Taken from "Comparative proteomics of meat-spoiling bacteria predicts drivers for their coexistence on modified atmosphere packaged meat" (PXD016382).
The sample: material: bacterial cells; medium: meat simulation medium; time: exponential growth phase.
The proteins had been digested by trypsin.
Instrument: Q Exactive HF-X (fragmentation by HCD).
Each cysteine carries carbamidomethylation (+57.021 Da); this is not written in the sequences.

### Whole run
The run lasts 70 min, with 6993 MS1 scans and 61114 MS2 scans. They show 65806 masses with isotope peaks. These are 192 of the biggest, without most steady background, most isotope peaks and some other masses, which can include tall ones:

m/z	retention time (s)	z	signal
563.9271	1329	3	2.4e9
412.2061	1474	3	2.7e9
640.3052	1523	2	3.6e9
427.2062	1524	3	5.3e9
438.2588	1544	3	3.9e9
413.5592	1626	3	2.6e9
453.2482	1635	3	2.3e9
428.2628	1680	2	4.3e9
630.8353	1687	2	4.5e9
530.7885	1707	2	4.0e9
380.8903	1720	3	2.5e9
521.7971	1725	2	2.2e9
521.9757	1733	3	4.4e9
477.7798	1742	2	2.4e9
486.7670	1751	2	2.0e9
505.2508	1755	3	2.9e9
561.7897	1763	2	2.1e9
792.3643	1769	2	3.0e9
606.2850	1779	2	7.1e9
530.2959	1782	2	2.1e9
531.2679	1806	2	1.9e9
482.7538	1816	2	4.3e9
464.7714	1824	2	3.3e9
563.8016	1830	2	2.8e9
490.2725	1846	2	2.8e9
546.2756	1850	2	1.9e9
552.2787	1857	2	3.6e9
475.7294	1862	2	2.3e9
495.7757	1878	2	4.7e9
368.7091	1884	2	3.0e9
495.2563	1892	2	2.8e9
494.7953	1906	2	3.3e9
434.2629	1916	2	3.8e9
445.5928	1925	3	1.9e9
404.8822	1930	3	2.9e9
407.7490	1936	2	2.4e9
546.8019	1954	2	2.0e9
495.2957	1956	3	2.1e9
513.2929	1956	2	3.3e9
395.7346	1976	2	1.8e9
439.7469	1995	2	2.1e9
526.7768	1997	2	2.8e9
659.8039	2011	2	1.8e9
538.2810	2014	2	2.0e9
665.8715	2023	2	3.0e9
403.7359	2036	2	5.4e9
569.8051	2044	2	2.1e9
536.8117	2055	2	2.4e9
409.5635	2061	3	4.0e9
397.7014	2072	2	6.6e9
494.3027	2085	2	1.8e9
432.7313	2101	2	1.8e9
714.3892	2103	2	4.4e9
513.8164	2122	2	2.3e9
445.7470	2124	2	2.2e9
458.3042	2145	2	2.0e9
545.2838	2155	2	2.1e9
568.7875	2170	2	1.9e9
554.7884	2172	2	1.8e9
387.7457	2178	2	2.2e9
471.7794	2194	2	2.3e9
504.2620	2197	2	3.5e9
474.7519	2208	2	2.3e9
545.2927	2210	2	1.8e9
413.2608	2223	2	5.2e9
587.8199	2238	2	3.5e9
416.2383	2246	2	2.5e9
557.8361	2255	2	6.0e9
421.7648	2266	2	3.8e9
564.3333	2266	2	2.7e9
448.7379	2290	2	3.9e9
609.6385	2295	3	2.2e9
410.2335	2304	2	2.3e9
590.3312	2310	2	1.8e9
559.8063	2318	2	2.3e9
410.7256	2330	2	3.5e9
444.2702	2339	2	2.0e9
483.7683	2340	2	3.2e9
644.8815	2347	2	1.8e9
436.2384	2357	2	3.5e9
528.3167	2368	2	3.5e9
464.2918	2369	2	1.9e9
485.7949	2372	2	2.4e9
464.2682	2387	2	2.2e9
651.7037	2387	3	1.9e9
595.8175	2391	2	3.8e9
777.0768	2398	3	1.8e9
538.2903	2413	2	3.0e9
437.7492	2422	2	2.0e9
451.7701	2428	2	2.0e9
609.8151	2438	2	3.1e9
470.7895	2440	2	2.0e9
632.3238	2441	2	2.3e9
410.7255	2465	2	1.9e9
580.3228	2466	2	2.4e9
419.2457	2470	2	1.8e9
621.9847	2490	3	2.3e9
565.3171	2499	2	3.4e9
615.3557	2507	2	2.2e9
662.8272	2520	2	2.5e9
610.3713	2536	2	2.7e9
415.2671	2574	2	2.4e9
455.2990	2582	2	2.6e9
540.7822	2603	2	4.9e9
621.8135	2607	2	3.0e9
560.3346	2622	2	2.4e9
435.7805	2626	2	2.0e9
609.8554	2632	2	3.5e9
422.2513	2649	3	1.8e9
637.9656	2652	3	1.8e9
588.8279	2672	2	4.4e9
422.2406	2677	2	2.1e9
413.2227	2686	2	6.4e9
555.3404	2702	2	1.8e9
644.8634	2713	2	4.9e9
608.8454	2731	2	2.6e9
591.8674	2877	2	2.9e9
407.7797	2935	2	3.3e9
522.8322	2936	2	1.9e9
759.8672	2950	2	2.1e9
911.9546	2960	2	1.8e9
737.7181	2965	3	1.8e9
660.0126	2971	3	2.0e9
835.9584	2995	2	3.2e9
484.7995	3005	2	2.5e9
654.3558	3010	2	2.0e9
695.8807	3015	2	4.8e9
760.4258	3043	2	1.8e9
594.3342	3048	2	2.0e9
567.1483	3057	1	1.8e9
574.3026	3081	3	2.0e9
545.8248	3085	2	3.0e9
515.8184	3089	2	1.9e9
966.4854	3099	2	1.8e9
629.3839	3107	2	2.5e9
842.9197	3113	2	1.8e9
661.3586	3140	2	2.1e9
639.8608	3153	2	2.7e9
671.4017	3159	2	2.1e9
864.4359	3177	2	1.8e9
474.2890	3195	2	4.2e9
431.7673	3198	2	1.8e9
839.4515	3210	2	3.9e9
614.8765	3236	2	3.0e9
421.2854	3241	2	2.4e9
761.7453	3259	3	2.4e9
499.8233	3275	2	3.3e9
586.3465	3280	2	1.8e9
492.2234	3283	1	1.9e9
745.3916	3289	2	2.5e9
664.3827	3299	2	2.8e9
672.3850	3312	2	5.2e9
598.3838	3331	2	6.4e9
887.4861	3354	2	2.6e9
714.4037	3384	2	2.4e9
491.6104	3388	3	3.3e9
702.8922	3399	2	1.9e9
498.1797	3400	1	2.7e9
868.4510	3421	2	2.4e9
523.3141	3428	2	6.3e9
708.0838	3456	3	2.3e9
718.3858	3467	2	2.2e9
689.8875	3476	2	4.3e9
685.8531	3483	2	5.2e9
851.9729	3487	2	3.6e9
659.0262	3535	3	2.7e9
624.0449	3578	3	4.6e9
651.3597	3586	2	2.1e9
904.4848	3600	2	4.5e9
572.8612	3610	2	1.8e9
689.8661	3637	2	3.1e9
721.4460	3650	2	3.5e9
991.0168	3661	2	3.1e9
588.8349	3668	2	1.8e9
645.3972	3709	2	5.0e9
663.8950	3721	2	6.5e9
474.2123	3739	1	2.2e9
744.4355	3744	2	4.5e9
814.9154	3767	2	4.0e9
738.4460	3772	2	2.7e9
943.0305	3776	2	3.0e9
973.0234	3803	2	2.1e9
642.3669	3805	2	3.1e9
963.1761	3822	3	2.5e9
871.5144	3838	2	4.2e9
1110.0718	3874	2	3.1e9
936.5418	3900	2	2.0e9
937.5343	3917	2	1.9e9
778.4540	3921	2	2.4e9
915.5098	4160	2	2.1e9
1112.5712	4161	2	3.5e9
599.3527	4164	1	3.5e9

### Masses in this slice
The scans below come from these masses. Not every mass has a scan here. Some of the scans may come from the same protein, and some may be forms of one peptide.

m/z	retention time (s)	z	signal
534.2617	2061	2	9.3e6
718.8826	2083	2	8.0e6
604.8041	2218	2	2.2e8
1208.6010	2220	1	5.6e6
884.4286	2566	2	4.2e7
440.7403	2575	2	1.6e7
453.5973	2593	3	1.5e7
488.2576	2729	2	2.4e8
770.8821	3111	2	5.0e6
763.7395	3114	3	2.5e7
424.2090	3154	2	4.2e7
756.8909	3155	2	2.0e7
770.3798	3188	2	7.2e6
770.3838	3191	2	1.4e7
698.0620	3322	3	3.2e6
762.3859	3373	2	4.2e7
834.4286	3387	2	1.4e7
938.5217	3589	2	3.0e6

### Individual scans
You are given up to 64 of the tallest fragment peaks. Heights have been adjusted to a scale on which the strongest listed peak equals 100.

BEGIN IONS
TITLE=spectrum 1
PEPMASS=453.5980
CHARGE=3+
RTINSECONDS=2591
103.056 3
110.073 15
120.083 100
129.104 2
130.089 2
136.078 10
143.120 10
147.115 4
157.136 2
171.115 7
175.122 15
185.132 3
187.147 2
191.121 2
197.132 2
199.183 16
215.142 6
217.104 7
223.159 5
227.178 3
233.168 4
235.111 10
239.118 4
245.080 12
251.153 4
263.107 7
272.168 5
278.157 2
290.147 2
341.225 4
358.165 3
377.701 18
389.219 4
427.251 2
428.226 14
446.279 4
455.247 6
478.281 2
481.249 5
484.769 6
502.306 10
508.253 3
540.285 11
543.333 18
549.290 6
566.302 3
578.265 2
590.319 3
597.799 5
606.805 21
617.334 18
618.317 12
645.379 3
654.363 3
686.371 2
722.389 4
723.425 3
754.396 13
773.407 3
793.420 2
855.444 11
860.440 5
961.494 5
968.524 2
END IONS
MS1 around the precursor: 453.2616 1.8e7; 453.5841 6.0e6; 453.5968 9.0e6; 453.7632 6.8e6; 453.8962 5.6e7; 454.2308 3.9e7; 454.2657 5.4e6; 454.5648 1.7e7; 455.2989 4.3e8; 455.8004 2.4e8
Fragment annotation:
  147.115 y1 +K
  278.157 y2 +M
  478.281 y4 +SL
  686.371 y6 +AH
  773.407 y7 +S
  860.440 y8 +S
  961.494 y9 +T
  481.249 y9++
  566.302 y11++ +GL
  227.178 b2 +II
  129.104 y1-H2O
  130.089 y1-NH3
  199.183 a2
  110.073 immonium H
Sequence: IIGLTSSAHSLMK selected as M+1 (90%)
Protein: Putative pyruvate, phosphate dikinase regulatory protein (CKN69_09695, A0A7Z8G4J0)

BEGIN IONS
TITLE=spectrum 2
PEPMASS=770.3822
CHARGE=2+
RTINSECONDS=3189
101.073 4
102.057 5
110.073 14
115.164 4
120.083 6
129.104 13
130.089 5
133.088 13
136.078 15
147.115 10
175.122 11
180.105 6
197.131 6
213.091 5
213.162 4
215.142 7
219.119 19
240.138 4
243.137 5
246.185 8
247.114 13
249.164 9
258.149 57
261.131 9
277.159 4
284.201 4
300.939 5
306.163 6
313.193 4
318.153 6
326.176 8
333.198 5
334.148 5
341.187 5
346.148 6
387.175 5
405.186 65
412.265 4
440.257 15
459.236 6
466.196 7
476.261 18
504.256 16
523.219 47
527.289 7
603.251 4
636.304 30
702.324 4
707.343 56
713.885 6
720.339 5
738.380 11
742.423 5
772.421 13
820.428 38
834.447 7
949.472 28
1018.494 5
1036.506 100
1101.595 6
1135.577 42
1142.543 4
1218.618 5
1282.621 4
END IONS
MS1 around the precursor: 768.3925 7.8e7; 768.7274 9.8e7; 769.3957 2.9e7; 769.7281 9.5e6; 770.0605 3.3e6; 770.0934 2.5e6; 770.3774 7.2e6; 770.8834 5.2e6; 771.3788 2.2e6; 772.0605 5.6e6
Fragment annotation:
  175.122 y1 +R
  306.163 y2 +M
  466.196 y3 +C
  523.219 y4 +G
  636.304 y5 +L
  707.343 y6 +A
  820.428 y7 +I
  949.472 y8 +E
  1036.506 y9 +S
  1135.577 y10 +V
  1282.621 y11 +M[+15.9949]
  258.149 b3 +SGL
  405.186 b4 +M[+15.9949]
  504.256 b5 +V
  720.339 b7 +SE
  1018.494 y9-H2O
  1218.618 y11-CH4SO
  240.138 b3-H2O
  341.187 b4-CH4SO
  387.175 b4-H2O
  440.257 b5-CH4SO
  527.289 b6-CH4SO
  702.324 b7-H2O
  476.261 a5
  738.380 parent-CH4SO++
  215.142 EI-CO internal
  219.119 M[+15.9949]V-CO internal
  243.137 EI internal
  247.114 M[+15.9949]V internal
  261.131 LM[+15.9949] internal
  318.153 GLM[+15.9949] internal
  334.148 M[+15.9949]VS internal
  102.057 immonium E
Sequence: SGLM[+15.9949]VSEIALGCMR (99%)
Protein: Aldo/keto reductase (MX635_03140, A0AAW8R6K4)

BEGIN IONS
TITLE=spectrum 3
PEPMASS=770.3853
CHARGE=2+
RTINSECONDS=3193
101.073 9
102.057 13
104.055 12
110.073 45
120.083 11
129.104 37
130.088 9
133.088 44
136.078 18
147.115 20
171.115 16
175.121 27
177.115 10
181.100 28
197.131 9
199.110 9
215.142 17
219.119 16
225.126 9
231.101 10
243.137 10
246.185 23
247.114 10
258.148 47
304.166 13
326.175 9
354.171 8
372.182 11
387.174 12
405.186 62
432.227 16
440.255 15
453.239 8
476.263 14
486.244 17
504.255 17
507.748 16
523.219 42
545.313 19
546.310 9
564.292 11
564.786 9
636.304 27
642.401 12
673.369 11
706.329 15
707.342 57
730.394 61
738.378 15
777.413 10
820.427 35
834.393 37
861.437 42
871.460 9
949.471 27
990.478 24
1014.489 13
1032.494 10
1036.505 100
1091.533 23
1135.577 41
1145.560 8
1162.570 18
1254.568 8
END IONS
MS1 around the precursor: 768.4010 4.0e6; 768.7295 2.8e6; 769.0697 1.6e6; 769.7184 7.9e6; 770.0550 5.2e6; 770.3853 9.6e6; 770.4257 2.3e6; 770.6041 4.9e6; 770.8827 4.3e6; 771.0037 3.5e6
Same precursor as scan 2 and at about the same time. The peaks in common include scan 2's y1, y4, y5, y6, y7, y8, y9 and y10.
Fragment annotation:
  175.121 y1 +R
  523.219 y4 +GCM
  636.304 y5 +L
  707.342 y6 +A
  820.427 y7 +I
  949.471 y8 +E
  1036.505 y9 +S
  1135.577 y10 +V
  258.148 b3 +SGL
  405.186 b4 +M[+15.9949]
  504.255 b5 +V
  387.174 b4-H2O
  440.255 b5-CH4SO
  486.244 b5-H2O
  476.263 a5
  738.378 parent-CH4SO++
  102.057 immonium E
  104.055 immonium M
Sequence: SGLM[+15.9949]VSEIALGCMR (99%)
Protein: Aldo/keto reductase (MX635_03140, A0AAW8R6K4)
Apparently also in the isolation window: MPSAVGYQPTLATEMGQLQER (3+), giving y2 304.166, y3 432.227, y4 545.313, y5 673.369, b7 706.329, y6 730.394, b8 834.393, y7 861.437, y8 990.478, b10 1032.494, y9 1091.533, y10 1162.570

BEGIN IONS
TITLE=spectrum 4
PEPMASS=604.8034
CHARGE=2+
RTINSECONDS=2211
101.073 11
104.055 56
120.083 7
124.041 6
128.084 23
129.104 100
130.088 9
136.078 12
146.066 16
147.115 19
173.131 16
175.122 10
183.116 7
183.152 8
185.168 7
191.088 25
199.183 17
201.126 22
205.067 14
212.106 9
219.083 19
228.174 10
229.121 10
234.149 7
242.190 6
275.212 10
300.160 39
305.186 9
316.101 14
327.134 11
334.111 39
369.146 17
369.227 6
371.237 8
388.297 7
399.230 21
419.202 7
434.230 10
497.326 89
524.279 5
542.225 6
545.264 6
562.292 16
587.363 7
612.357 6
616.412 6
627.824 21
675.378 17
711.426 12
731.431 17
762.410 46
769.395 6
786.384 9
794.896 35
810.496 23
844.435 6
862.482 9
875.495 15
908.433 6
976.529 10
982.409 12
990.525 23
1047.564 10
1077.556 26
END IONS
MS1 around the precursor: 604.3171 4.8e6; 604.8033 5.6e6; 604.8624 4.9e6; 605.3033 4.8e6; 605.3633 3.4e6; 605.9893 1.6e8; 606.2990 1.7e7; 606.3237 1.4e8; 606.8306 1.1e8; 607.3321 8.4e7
Fragment annotation:
  147.115 y1 +K
  234.149 y2 +S
  305.186 y3 +A
  434.230 y4 +E
  562.292 y5 +Q
  675.378 y6 +I
  762.410 y7 +S
  875.495 y8 +L
  990.525 y9 +D
  1077.556 y10 +S
  219.083 b2 +MS
  334.111 b3 +D
  129.104 y1-H2O
  130.088 y1-NH3
  545.264 y5-NH3
  316.101 b3-H2O
  191.088 a2
  101.073 immonium Q
  104.055 immonium M
Sequence: MSDLSIQEASK (99%)
Protein: Aldo/keto reductase (MX635_03140, A0AAW8R6K4)

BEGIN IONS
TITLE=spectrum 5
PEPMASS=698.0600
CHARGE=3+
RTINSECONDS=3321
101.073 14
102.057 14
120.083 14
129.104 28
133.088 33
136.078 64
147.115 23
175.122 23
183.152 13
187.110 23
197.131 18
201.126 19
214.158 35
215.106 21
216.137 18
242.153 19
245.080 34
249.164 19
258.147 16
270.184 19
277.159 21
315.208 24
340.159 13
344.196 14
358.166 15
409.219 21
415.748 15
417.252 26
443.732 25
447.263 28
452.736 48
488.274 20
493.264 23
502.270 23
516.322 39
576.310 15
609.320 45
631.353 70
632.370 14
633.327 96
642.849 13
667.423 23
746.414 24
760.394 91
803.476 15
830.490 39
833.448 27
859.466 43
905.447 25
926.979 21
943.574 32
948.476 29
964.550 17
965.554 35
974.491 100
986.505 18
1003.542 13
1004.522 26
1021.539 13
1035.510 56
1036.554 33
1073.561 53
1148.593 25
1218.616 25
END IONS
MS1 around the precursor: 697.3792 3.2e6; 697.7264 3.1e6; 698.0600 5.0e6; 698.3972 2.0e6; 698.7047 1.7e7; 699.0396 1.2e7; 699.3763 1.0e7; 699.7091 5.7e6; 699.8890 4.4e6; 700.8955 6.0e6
Fragment annotation:
  147.115 y1 +K
  447.263 y4 +TAQ
  576.310 y5 +E
  633.327 y6 +G
  746.414 y7 +I
  833.448 y8 +S
  948.476 y9 +D
  1035.510 y10 +S
  1148.593 y11 +L
  216.137 b2 +SK
  344.196 b3 +Q
  667.423 b6 +PII
  830.490 b7 +Y
  415.748 b7++
  943.574 b8 +I
  129.104 y1-H2O
  258.147 y2-NH3
  101.073 immonium Q
  102.057 immonium E
  136.078 immonium Y
Sequence: SKQPIIYILSDSIGETAQK selected as M+1 (99%)
Protein: Putative pyruvate, phosphate dikinase regulatory protein (CKN69_09695, A0A7Z8G4J0)

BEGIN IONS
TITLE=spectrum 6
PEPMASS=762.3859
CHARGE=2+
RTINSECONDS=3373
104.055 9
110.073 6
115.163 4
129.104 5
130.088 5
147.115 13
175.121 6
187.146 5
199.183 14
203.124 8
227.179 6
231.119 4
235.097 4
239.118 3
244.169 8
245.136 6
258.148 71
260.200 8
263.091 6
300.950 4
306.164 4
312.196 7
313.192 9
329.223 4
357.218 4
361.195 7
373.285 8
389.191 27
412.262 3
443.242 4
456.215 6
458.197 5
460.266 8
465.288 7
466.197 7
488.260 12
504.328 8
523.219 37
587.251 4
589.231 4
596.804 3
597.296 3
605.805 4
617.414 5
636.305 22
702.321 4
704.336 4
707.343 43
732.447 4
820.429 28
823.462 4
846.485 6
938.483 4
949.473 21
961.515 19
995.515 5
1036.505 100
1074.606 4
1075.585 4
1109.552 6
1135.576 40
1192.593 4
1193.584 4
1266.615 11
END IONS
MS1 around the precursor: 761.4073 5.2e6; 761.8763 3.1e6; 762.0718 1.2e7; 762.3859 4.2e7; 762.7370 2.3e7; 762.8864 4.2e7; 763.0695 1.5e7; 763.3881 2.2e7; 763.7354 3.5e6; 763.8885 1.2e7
Against scan 2, the neutral mass is about 15.99 Da lighter. Recurring here: that scan's y3, y4, y5, y6, y7, y8, y9 and y10. Moved by the same mass: that scan's b4 to 389.191, b5 to 488.260, b7 to 704.336, y11 to 1266.615.
Fragment annotation:
  175.121 y1 +R
  306.164 y2 +M
  466.197 y3 +C
  523.219 y4 +G
  636.305 y5 +L
  707.343 y6 +A
  820.429 y7 +I
  949.473 y8 +E
  1036.505 y9 +S
  1135.576 y10 +V
  1266.615 y11 +M
  258.148 b3 +SGL
  389.191 b4 +M
  488.260 b5 +V
  704.336 b7 +SE
  361.195 a4
  460.266 a5
  203.124 MV-CO internal
  231.119 MV internal
  245.136 LM internal
  104.055 immonium M
Sequence: SGLMVSEIALGCMR (99%)
Protein: Aldo/keto reductase (MX635_03140, A0AAW8R6K4)
Apparently also in the isolation window: IITHPNFNGNTLDNDIMLIK (3+), giving y1 147.115, b2 227.179, y2 260.200, y3 373.285, b4 465.288, y4 504.328, y5 617.414, y6 732.447, b7 823.462, y7 846.485, y8 961.515, y9 1074.606

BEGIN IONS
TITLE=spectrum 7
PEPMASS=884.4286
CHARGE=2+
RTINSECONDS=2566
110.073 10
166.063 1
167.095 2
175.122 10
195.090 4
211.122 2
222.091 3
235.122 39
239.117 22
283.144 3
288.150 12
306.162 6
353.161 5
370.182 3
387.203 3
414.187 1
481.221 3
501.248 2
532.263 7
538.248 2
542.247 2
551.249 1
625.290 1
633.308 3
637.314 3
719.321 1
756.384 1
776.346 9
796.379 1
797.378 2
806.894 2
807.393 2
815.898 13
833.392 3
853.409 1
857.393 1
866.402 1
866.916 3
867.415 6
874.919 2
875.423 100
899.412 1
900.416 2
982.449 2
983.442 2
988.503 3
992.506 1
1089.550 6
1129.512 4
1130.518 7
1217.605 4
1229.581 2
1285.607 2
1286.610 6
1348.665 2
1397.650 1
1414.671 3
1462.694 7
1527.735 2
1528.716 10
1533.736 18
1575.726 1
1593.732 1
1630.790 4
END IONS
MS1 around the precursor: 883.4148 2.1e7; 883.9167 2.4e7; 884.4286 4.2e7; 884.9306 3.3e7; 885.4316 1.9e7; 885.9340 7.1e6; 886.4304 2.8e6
Fragment annotation:
  175.122 y1 +R
  387.203 y3 +PD
  501.248 y4 +N
  719.321 y6 +SM
  776.346 y7 +G
  988.503 y9 +IV
  1089.550 y10 +T
  1217.605 y11 +Q
  1348.665 y12 +M
  1462.694 y13 +N
  1533.736 y14 +A
  1630.790 y15 +P
  815.898 y15++
  235.122 b2 +HP
  306.162 b3 +A
  551.249 b5 +NM
  992.506 b9
  1593.732 b15
  797.378 b15++
  370.182 y3-NH3
  806.894 y15-H2O++
  807.393 y15-NH3++
  288.150 b3-H2O
  1575.726 b15-H2O
  875.423 parent-H2O++
  283.144 PAN internal
  414.187 PANM internal
  542.247 PANMQ internal
  110.073 immonium H
Sequence: HPANMQTIVGSMNPDR (99%)
Protein: a variant or close relative of Aldo/keto reductase (MX635_03140, A0AAW8R6K4)
Apparently also in the isolation window: THNQGVFDAYTPEMR (2+), giving b2 239.117, b3 353.161, b4 481.221, y4 532.263, b5 538.248, y5 633.308, b6 637.314, y6 796.379, y7 867.415, b8 899.412, y8 982.449, y9 1129.512, y11 1285.607

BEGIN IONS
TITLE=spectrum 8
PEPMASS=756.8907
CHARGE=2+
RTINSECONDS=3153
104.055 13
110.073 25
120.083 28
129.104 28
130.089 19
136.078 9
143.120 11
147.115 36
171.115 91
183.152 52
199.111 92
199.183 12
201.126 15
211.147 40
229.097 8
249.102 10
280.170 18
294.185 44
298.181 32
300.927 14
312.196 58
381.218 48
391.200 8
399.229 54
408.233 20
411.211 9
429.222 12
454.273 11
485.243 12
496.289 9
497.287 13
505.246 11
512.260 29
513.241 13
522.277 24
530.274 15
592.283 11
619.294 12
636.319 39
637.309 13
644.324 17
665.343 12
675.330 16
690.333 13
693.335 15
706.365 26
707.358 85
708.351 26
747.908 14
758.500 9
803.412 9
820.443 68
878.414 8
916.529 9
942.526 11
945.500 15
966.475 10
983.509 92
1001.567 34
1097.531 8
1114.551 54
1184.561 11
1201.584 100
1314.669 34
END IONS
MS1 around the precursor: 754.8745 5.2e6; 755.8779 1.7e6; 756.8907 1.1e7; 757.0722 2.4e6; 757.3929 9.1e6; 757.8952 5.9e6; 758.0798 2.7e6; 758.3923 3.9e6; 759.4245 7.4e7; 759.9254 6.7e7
Fragment annotation:
  147.115 y1 +K
  294.185 y2 +F
  408.233 y3 +N
  522.277 y4 +N
  636.319 y5 +N
  707.358 y6 +A
  820.443 y7 +L
  983.509 y8 +Y
  1114.551 y9 +M
  1201.584 y10 +S
  1314.669 y11 +L
  706.365 y12++ +P
  199.111 b2 +TP
  312.196 b3 +L
  399.229 b4 +S
  530.274 b5 +M
  693.335 b6 +Y
  129.104 y1-H2O
  130.089 y1-NH3
  391.200 y3-NH3
  505.246 y4-NH3
  619.294 y5-NH3
  690.333 y6-NH3
  803.412 y7-NH3
  966.475 y8-NH3
  1097.531 y9-NH3
  1184.561 y10-NH3
  381.218 b4-H2O
  512.260 b5-H2O
  675.330 b6-H2O
  171.115 a2
  665.343 a6
  183.152 PL-CO internal
  201.126 LS internal
  211.147 PL internal
  229.097 NN internal
  280.170 PLS-H2O internal
  298.181 PLS internal
  429.222 PLSM internal
  104.055 immonium M
  120.083 immonium F
  136.078 immonium Y
Sequence: TPLSMYLANNNFK (99%)
Protein: Putative pyruvate, phosphate dikinase regulatory protein (CKN69_09695, A0A7Z8G4J0)

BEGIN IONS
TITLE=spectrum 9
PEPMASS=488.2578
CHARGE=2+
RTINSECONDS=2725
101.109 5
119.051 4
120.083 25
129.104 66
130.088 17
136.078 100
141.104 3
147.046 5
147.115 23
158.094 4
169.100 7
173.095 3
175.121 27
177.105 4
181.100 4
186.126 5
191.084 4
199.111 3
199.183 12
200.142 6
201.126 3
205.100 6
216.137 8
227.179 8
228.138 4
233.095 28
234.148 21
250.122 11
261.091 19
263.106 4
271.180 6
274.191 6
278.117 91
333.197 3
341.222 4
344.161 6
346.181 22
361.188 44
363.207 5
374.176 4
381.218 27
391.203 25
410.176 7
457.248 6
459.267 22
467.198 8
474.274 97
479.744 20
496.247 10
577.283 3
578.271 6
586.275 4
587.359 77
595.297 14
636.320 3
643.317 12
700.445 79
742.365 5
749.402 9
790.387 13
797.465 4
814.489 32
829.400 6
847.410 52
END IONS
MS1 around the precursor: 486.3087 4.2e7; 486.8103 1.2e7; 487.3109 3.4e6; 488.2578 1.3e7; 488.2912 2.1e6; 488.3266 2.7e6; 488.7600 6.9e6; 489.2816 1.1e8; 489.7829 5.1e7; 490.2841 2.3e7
Fragment annotation:
  147.115 y1 +K
  234.148 y2 +S
  381.218 y3 +F
  496.247 y4 +D
  643.317 y5 +F
  790.387 y6 +F
  847.410 y7 +G
  186.126 b2 +KG
  333.197 b3 +F
  595.297 b5 +FD
  742.365 b6 +F
  829.400 b7 +S
  129.104 y1-H2O
  130.088 y1-NH3
  216.137 y2-H2O
  363.207 y3-H2O
  169.100 b2-NH3
  577.283 b5-H2O
  578.271 b5-NH3
  101.109 a1
  479.744 parent-NH3++
  410.176 FFD internal
  467.198 GFFD internal
  120.083 immonium F
Sequence: KGFFDFSK (99%)
Protein: Aldo/keto reductase (MX635_03140, A0AAW8R6K4)

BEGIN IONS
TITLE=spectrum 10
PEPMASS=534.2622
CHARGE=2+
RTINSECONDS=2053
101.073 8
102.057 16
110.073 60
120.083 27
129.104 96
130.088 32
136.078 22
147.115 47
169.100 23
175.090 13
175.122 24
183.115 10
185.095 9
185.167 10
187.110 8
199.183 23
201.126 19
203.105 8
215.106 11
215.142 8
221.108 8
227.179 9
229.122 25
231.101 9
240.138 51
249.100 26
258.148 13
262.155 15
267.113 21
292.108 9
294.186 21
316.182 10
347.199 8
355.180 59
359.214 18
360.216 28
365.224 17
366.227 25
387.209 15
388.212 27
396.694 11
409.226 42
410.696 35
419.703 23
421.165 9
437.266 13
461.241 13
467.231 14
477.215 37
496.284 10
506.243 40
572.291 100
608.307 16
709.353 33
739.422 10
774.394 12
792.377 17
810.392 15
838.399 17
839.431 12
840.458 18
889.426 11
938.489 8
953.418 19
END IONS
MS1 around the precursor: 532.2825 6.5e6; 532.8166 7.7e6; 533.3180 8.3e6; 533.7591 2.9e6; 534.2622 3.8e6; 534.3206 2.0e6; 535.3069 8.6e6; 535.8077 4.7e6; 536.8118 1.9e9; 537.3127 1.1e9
Fragment annotation:
  175.122 y1 +R
  262.155 y2 +S
  409.226 y3 +F
  572.291 y4 +Y
  709.353 y5 +H
  355.180 y5++
  838.399 y6 +E
  419.703 y6++
  953.418 y7 +D
  477.215 y7++
  229.122 b2 +LD
  410.696 y6-H2O++
  201.126 a2
  102.057 immonium E
  110.073 immonium H
  120.083 immonium F
  136.078 immonium Y
Sequence: LDEHYFSR selected as M+1 (99%)
Protein: Putative pyruvate, phosphate dikinase regulatory protein (CKN69_09695, A0A7Z8G4J0)

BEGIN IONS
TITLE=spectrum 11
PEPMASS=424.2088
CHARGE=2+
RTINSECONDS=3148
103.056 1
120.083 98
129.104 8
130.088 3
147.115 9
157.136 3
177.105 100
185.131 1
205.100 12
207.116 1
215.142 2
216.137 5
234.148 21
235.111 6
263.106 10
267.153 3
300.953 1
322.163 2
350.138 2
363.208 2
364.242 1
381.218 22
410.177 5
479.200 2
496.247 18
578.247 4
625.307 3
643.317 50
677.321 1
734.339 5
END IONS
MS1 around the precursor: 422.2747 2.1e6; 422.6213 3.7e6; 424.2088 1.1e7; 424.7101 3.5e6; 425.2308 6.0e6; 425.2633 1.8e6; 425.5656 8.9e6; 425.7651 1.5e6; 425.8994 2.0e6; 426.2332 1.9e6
Compared with scan 9, this peptide measures about 128.10 Da lighter. Recurring here: that scan's y1, y2, y3, y4 and y5. Moved by the same mass: that scan's b3 to 205.100 (b2 here).
Fragment annotation:
  147.115 y1 +K
  234.148 y2 +S
  381.218 y3 +F
  496.247 y4 +D
  643.317 y5 +F
  322.163 y5++
  205.100 b2 +GF
  129.104 y1-H2O
  130.088 y1-NH3
  216.137 y2-H2O
  363.208 y3-H2O
  625.307 y5-H2O
  177.105 a2
  207.116 FS-CO internal
  235.111 FS internal
  263.106 FD internal
  350.138 DFS internal
  410.177 FFD internal
  120.083 immonium F
Sequence: GFFDFSK (99%)
Protein: Aldo/keto reductase (MX635_03140, A0AAW8R6K4)

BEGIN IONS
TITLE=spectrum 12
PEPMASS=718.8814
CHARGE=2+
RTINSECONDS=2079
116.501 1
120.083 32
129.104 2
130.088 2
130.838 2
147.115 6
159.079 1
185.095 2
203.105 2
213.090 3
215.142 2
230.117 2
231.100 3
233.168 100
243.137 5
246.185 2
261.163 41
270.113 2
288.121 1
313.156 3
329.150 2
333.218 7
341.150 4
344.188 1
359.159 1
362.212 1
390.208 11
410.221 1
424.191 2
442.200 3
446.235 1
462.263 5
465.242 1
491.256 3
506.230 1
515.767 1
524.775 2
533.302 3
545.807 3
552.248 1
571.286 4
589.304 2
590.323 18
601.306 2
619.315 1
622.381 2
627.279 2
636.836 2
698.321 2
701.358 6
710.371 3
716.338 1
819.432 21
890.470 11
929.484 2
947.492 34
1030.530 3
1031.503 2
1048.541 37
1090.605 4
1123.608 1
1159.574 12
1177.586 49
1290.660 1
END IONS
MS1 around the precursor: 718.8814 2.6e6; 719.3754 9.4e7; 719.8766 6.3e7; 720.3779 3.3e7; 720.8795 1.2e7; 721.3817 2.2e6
Fragment annotation:
  147.115 y1 +K
  622.381 y6
  1090.605 y10
  545.807 y10++
  159.079 b2 +TG
  1290.660 b13
  129.104 y1-H2O
  130.088 y1-NH3
  329.150 b4-H2O
  710.371 parent-NH3++
Sequence: TGTSPLEEPGALHK (90%)
Protein: Putative pyruvate, phosphate dikinase regulatory protein (CKN69_09695, A0A7Z8G4J0)

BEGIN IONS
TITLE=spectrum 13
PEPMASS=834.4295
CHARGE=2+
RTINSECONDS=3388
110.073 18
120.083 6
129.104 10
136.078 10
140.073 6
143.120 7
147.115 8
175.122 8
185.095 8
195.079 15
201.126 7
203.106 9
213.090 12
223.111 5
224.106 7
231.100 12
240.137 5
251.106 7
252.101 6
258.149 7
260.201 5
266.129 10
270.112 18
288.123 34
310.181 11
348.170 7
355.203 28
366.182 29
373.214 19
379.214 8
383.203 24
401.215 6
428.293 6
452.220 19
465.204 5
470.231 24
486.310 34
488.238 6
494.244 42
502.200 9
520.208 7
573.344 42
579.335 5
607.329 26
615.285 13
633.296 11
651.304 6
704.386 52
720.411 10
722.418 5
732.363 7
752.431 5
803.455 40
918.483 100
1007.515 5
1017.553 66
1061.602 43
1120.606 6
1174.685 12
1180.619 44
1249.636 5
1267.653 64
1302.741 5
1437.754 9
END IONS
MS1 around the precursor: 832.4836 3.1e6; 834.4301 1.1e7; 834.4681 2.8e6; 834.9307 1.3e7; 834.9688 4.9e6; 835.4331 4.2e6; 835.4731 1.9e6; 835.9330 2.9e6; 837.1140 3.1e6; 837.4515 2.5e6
Fragment annotation:
  175.122 y1 +R
  486.310 y4 +PLT
  573.344 y5 +S
  704.386 y6 +M
  803.455 y7 +V
  918.483 y8 +D
  1017.553 y9 +V
  1180.619 y10 +Y
  1267.653 y11 +S
  1437.754 y13 +GL
  231.100 b2 +ET
  288.123 b3 +G
  488.238 b5 +LS
  651.304 b6 +Y
  1249.636 y11-H2O
  213.090 b2-H2O
  270.112 b3-H2O
  470.231 b5-H2O
  633.296 b6-H2O
  732.363 b7-H2O
  203.106 a2
  185.095 SP internal
  201.126 LS internal
  223.111 SY-CO internal
  240.137 GLS-H2O internal
  251.106 SY internal
  258.149 GLS internal
  465.204 SYVD internal
  136.078 immonium Y
Sequence: ETGLSYVDVMSPLTR (99%)
Protein: Putative pyruvate, phosphate dikinase regulatory protein (CKN69_09695, A0A7Z8G4J0)
Apparently also in the isolation window: DLHQIPEIGLLEYK (2+), giving y1 147.115, y2 310.181, b3 366.182, b4 494.244, b5 607.329, y6 722.418, y9 1061.602, y10 1174.685, y11 1302.741

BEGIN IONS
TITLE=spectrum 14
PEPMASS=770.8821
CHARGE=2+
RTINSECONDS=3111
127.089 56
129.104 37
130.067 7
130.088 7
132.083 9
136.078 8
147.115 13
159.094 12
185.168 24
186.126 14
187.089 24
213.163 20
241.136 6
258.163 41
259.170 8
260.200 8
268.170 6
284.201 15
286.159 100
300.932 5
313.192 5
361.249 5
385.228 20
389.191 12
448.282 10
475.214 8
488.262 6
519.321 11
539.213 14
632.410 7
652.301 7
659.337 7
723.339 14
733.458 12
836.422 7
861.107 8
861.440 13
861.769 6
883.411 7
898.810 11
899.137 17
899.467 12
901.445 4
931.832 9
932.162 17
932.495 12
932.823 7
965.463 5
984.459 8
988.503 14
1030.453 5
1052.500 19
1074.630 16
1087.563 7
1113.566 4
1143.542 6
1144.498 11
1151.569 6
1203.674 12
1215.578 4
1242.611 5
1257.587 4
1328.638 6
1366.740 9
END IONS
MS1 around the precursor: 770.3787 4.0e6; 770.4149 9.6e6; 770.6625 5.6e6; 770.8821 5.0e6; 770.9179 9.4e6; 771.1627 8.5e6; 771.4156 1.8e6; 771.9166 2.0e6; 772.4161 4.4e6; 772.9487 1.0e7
Fragment annotation:
  539.213 y4
  652.301 y5 +L
  723.339 y6 +A
  836.422 y7 +I
  965.463 y8 +E
  1052.500 y9 +S
  1151.569 y10 +V
  389.191 b4
  488.262 b5 +V
  475.214 y4-CH4SO
  659.337 y6-CH4SO
  988.503 y9-CH4SO
  1087.563 y10-CH4SO
Sequence: SGLMVSEIALGCM[+15.9949]R selected as M+1 (90%)
Protein: Aldo/keto reductase (MX635_03140, A0AAW8R6K4)

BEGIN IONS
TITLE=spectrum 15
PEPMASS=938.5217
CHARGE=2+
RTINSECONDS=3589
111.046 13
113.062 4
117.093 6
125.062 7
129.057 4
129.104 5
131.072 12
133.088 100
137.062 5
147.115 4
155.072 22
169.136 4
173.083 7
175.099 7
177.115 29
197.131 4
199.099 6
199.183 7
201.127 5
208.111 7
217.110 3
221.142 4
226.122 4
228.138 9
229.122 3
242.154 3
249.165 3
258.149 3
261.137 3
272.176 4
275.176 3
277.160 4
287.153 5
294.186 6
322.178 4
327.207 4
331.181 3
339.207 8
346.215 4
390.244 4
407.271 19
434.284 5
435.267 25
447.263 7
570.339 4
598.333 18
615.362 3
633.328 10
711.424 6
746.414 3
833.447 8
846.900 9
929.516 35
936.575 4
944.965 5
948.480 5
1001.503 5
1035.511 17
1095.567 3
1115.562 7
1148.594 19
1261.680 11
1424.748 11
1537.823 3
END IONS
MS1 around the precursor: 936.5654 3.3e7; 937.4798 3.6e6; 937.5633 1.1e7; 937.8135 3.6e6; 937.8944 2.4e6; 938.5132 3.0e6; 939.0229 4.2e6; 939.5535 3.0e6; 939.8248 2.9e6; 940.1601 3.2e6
Fragment annotation:
  147.115 y1 +K
  275.176 y2 +Q
  346.215 y3 +A
  447.263 y4 +T
  633.328 y6 +GE
  746.414 y7 +I
  833.447 y8 +S
  948.480 y9 +D
  1035.511 y10 +S
  1148.594 y11 +L
  1261.680 y12 +I
  1424.748 y13 +Y
  1537.823 y14 +I
  226.122 b2 +QP
  339.207 b3 +I
  615.362 b5 +IY
  129.104 y1-H2O
  258.149 y2-NH3
  208.111 b2-H2O
  322.178 b3-NH3
  434.284 b4-H2O
  435.267 b4-NH3
  598.333 b5-NH3
  711.424 b6-NH3
  929.516 parent-H2O++
  390.244 IIY internal
Sequence: QPIIYILSDSIGETAQK (99%)
Protein: Putative pyruvate, phosphate dikinase regulatory protein (CKN69_09695, A0A7Z8G4J0)

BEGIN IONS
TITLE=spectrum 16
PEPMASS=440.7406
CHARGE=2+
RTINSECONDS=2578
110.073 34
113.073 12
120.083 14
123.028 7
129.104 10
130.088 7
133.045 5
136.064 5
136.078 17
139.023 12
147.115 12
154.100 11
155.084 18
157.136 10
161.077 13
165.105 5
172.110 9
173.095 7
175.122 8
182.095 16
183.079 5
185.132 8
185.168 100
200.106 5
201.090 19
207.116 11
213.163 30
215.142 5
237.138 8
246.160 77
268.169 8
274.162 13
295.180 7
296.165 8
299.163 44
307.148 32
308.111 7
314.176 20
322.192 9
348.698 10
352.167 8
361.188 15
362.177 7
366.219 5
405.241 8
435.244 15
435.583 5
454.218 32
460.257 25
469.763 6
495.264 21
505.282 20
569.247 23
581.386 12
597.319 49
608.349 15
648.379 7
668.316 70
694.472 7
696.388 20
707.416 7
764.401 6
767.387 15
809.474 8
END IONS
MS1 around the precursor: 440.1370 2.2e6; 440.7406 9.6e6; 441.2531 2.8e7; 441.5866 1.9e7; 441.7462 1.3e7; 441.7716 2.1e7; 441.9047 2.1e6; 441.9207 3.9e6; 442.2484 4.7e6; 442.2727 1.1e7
Fragment annotation:
  147.115 y1 +K
  307.148 y2 +C
  454.218 y3 +F
  569.247 y4 +D
  668.316 y5 +V
  767.387 y6 +V
  213.163 b2 +LV
  129.104 y1-H2O
  130.088 y1-NH3
  185.168 a2
  314.176 VVD internal
  362.177 VDF internal
  120.083 immonium F
  133.045 immonium C(cam)
Sequence: LVVDFCK (99%)
Protein: Putative pyruvate, phosphate dikinase regulatory protein (CKN69_09695, A0A7Z8G4J0)
Apparently also in the isolation window: QAIAELVHVDAR (3+), giving y1 175.122, b2 200.106, y2 246.160, y3 361.188, y4 460.257, y5 597.319, y6 696.388, y7 809.474

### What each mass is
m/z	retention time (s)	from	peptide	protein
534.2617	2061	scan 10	LDEHYFSR selected as M+1	Putative pyruvate, phosphate dikinase regulatory protein (A0A7Z8G4J0)
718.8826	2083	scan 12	TGTSPLEEPGALHK	Putative pyruvate, phosphate dikinase regulatory protein (A0A7Z8G4J0)
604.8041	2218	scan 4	MSDLSIQEASK	Aldo/keto reductase (A0AAW8R6K4)
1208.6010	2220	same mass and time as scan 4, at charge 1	MSDLSIQEASK	Aldo/keto reductase (A0AAW8R6K4)
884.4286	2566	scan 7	HPANMQTIVGSMNPDR	a variant or close relative of Aldo/keto reductase (A0AAW8R6K4)
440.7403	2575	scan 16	LVVDFCK	Putative pyruvate, phosphate dikinase regulatory protein (A0A7Z8G4J0)
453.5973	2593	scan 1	IIGLTSSAHSLMK selected as M+1	Putative pyruvate, phosphate dikinase regulatory protein (A0A7Z8G4J0)
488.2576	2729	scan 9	KGFFDFSK	Aldo/keto reductase (A0AAW8R6K4)
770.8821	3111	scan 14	SGLMVSEIALGCM[+15.9949]R selected as M+1	Aldo/keto reductase (A0AAW8R6K4)
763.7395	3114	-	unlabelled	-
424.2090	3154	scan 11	GFFDFSK	Aldo/keto reductase (A0AAW8R6K4)
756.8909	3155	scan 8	TPLSMYLANNNFK	Putative pyruvate, phosphate dikinase regulatory protein (A0A7Z8G4J0)
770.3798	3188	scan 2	SGLM[+15.9949]VSEIALGCMR	Aldo/keto reductase (A0AAW8R6K4)
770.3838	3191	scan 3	SGLM[+15.9949]VSEIALGCMR	Aldo/keto reductase (A0AAW8R6K4)
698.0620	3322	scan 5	SKQPIIYILSDSIGETAQK selected as M+1	Putative pyruvate, phosphate dikinase regulatory protein (A0A7Z8G4J0)
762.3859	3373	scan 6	SGLMVSEIALGCMR	Aldo/keto reductase (A0AAW8R6K4)
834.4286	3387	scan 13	ETGLSYVDVMSPLTR	Putative pyruvate, phosphate dikinase regulatory protein (A0A7Z8G4J0)
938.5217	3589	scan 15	QPIIYILSDSIGETAQK	Putative pyruvate, phosphate dikinase regulatory protein (A0A7Z8G4J0)

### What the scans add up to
- Scans 1, 5, 8, 10, 12, 13, 15 and 16: 8 peptides of Putative pyruvate, phosphate dikinase regulatory protein (CKN69_09695, A0A7Z8G4J0). These scans cover residues 2-20, 75-96, 102-123, 158-170 and 194-206 of its 266 residues.
- Scans 2, 3, 4, 6, 7, 9, 11 and 14: 5 peptides of Aldo/keto reductase (MX635_03140, A0AAW8R6K4) or of its close relatives.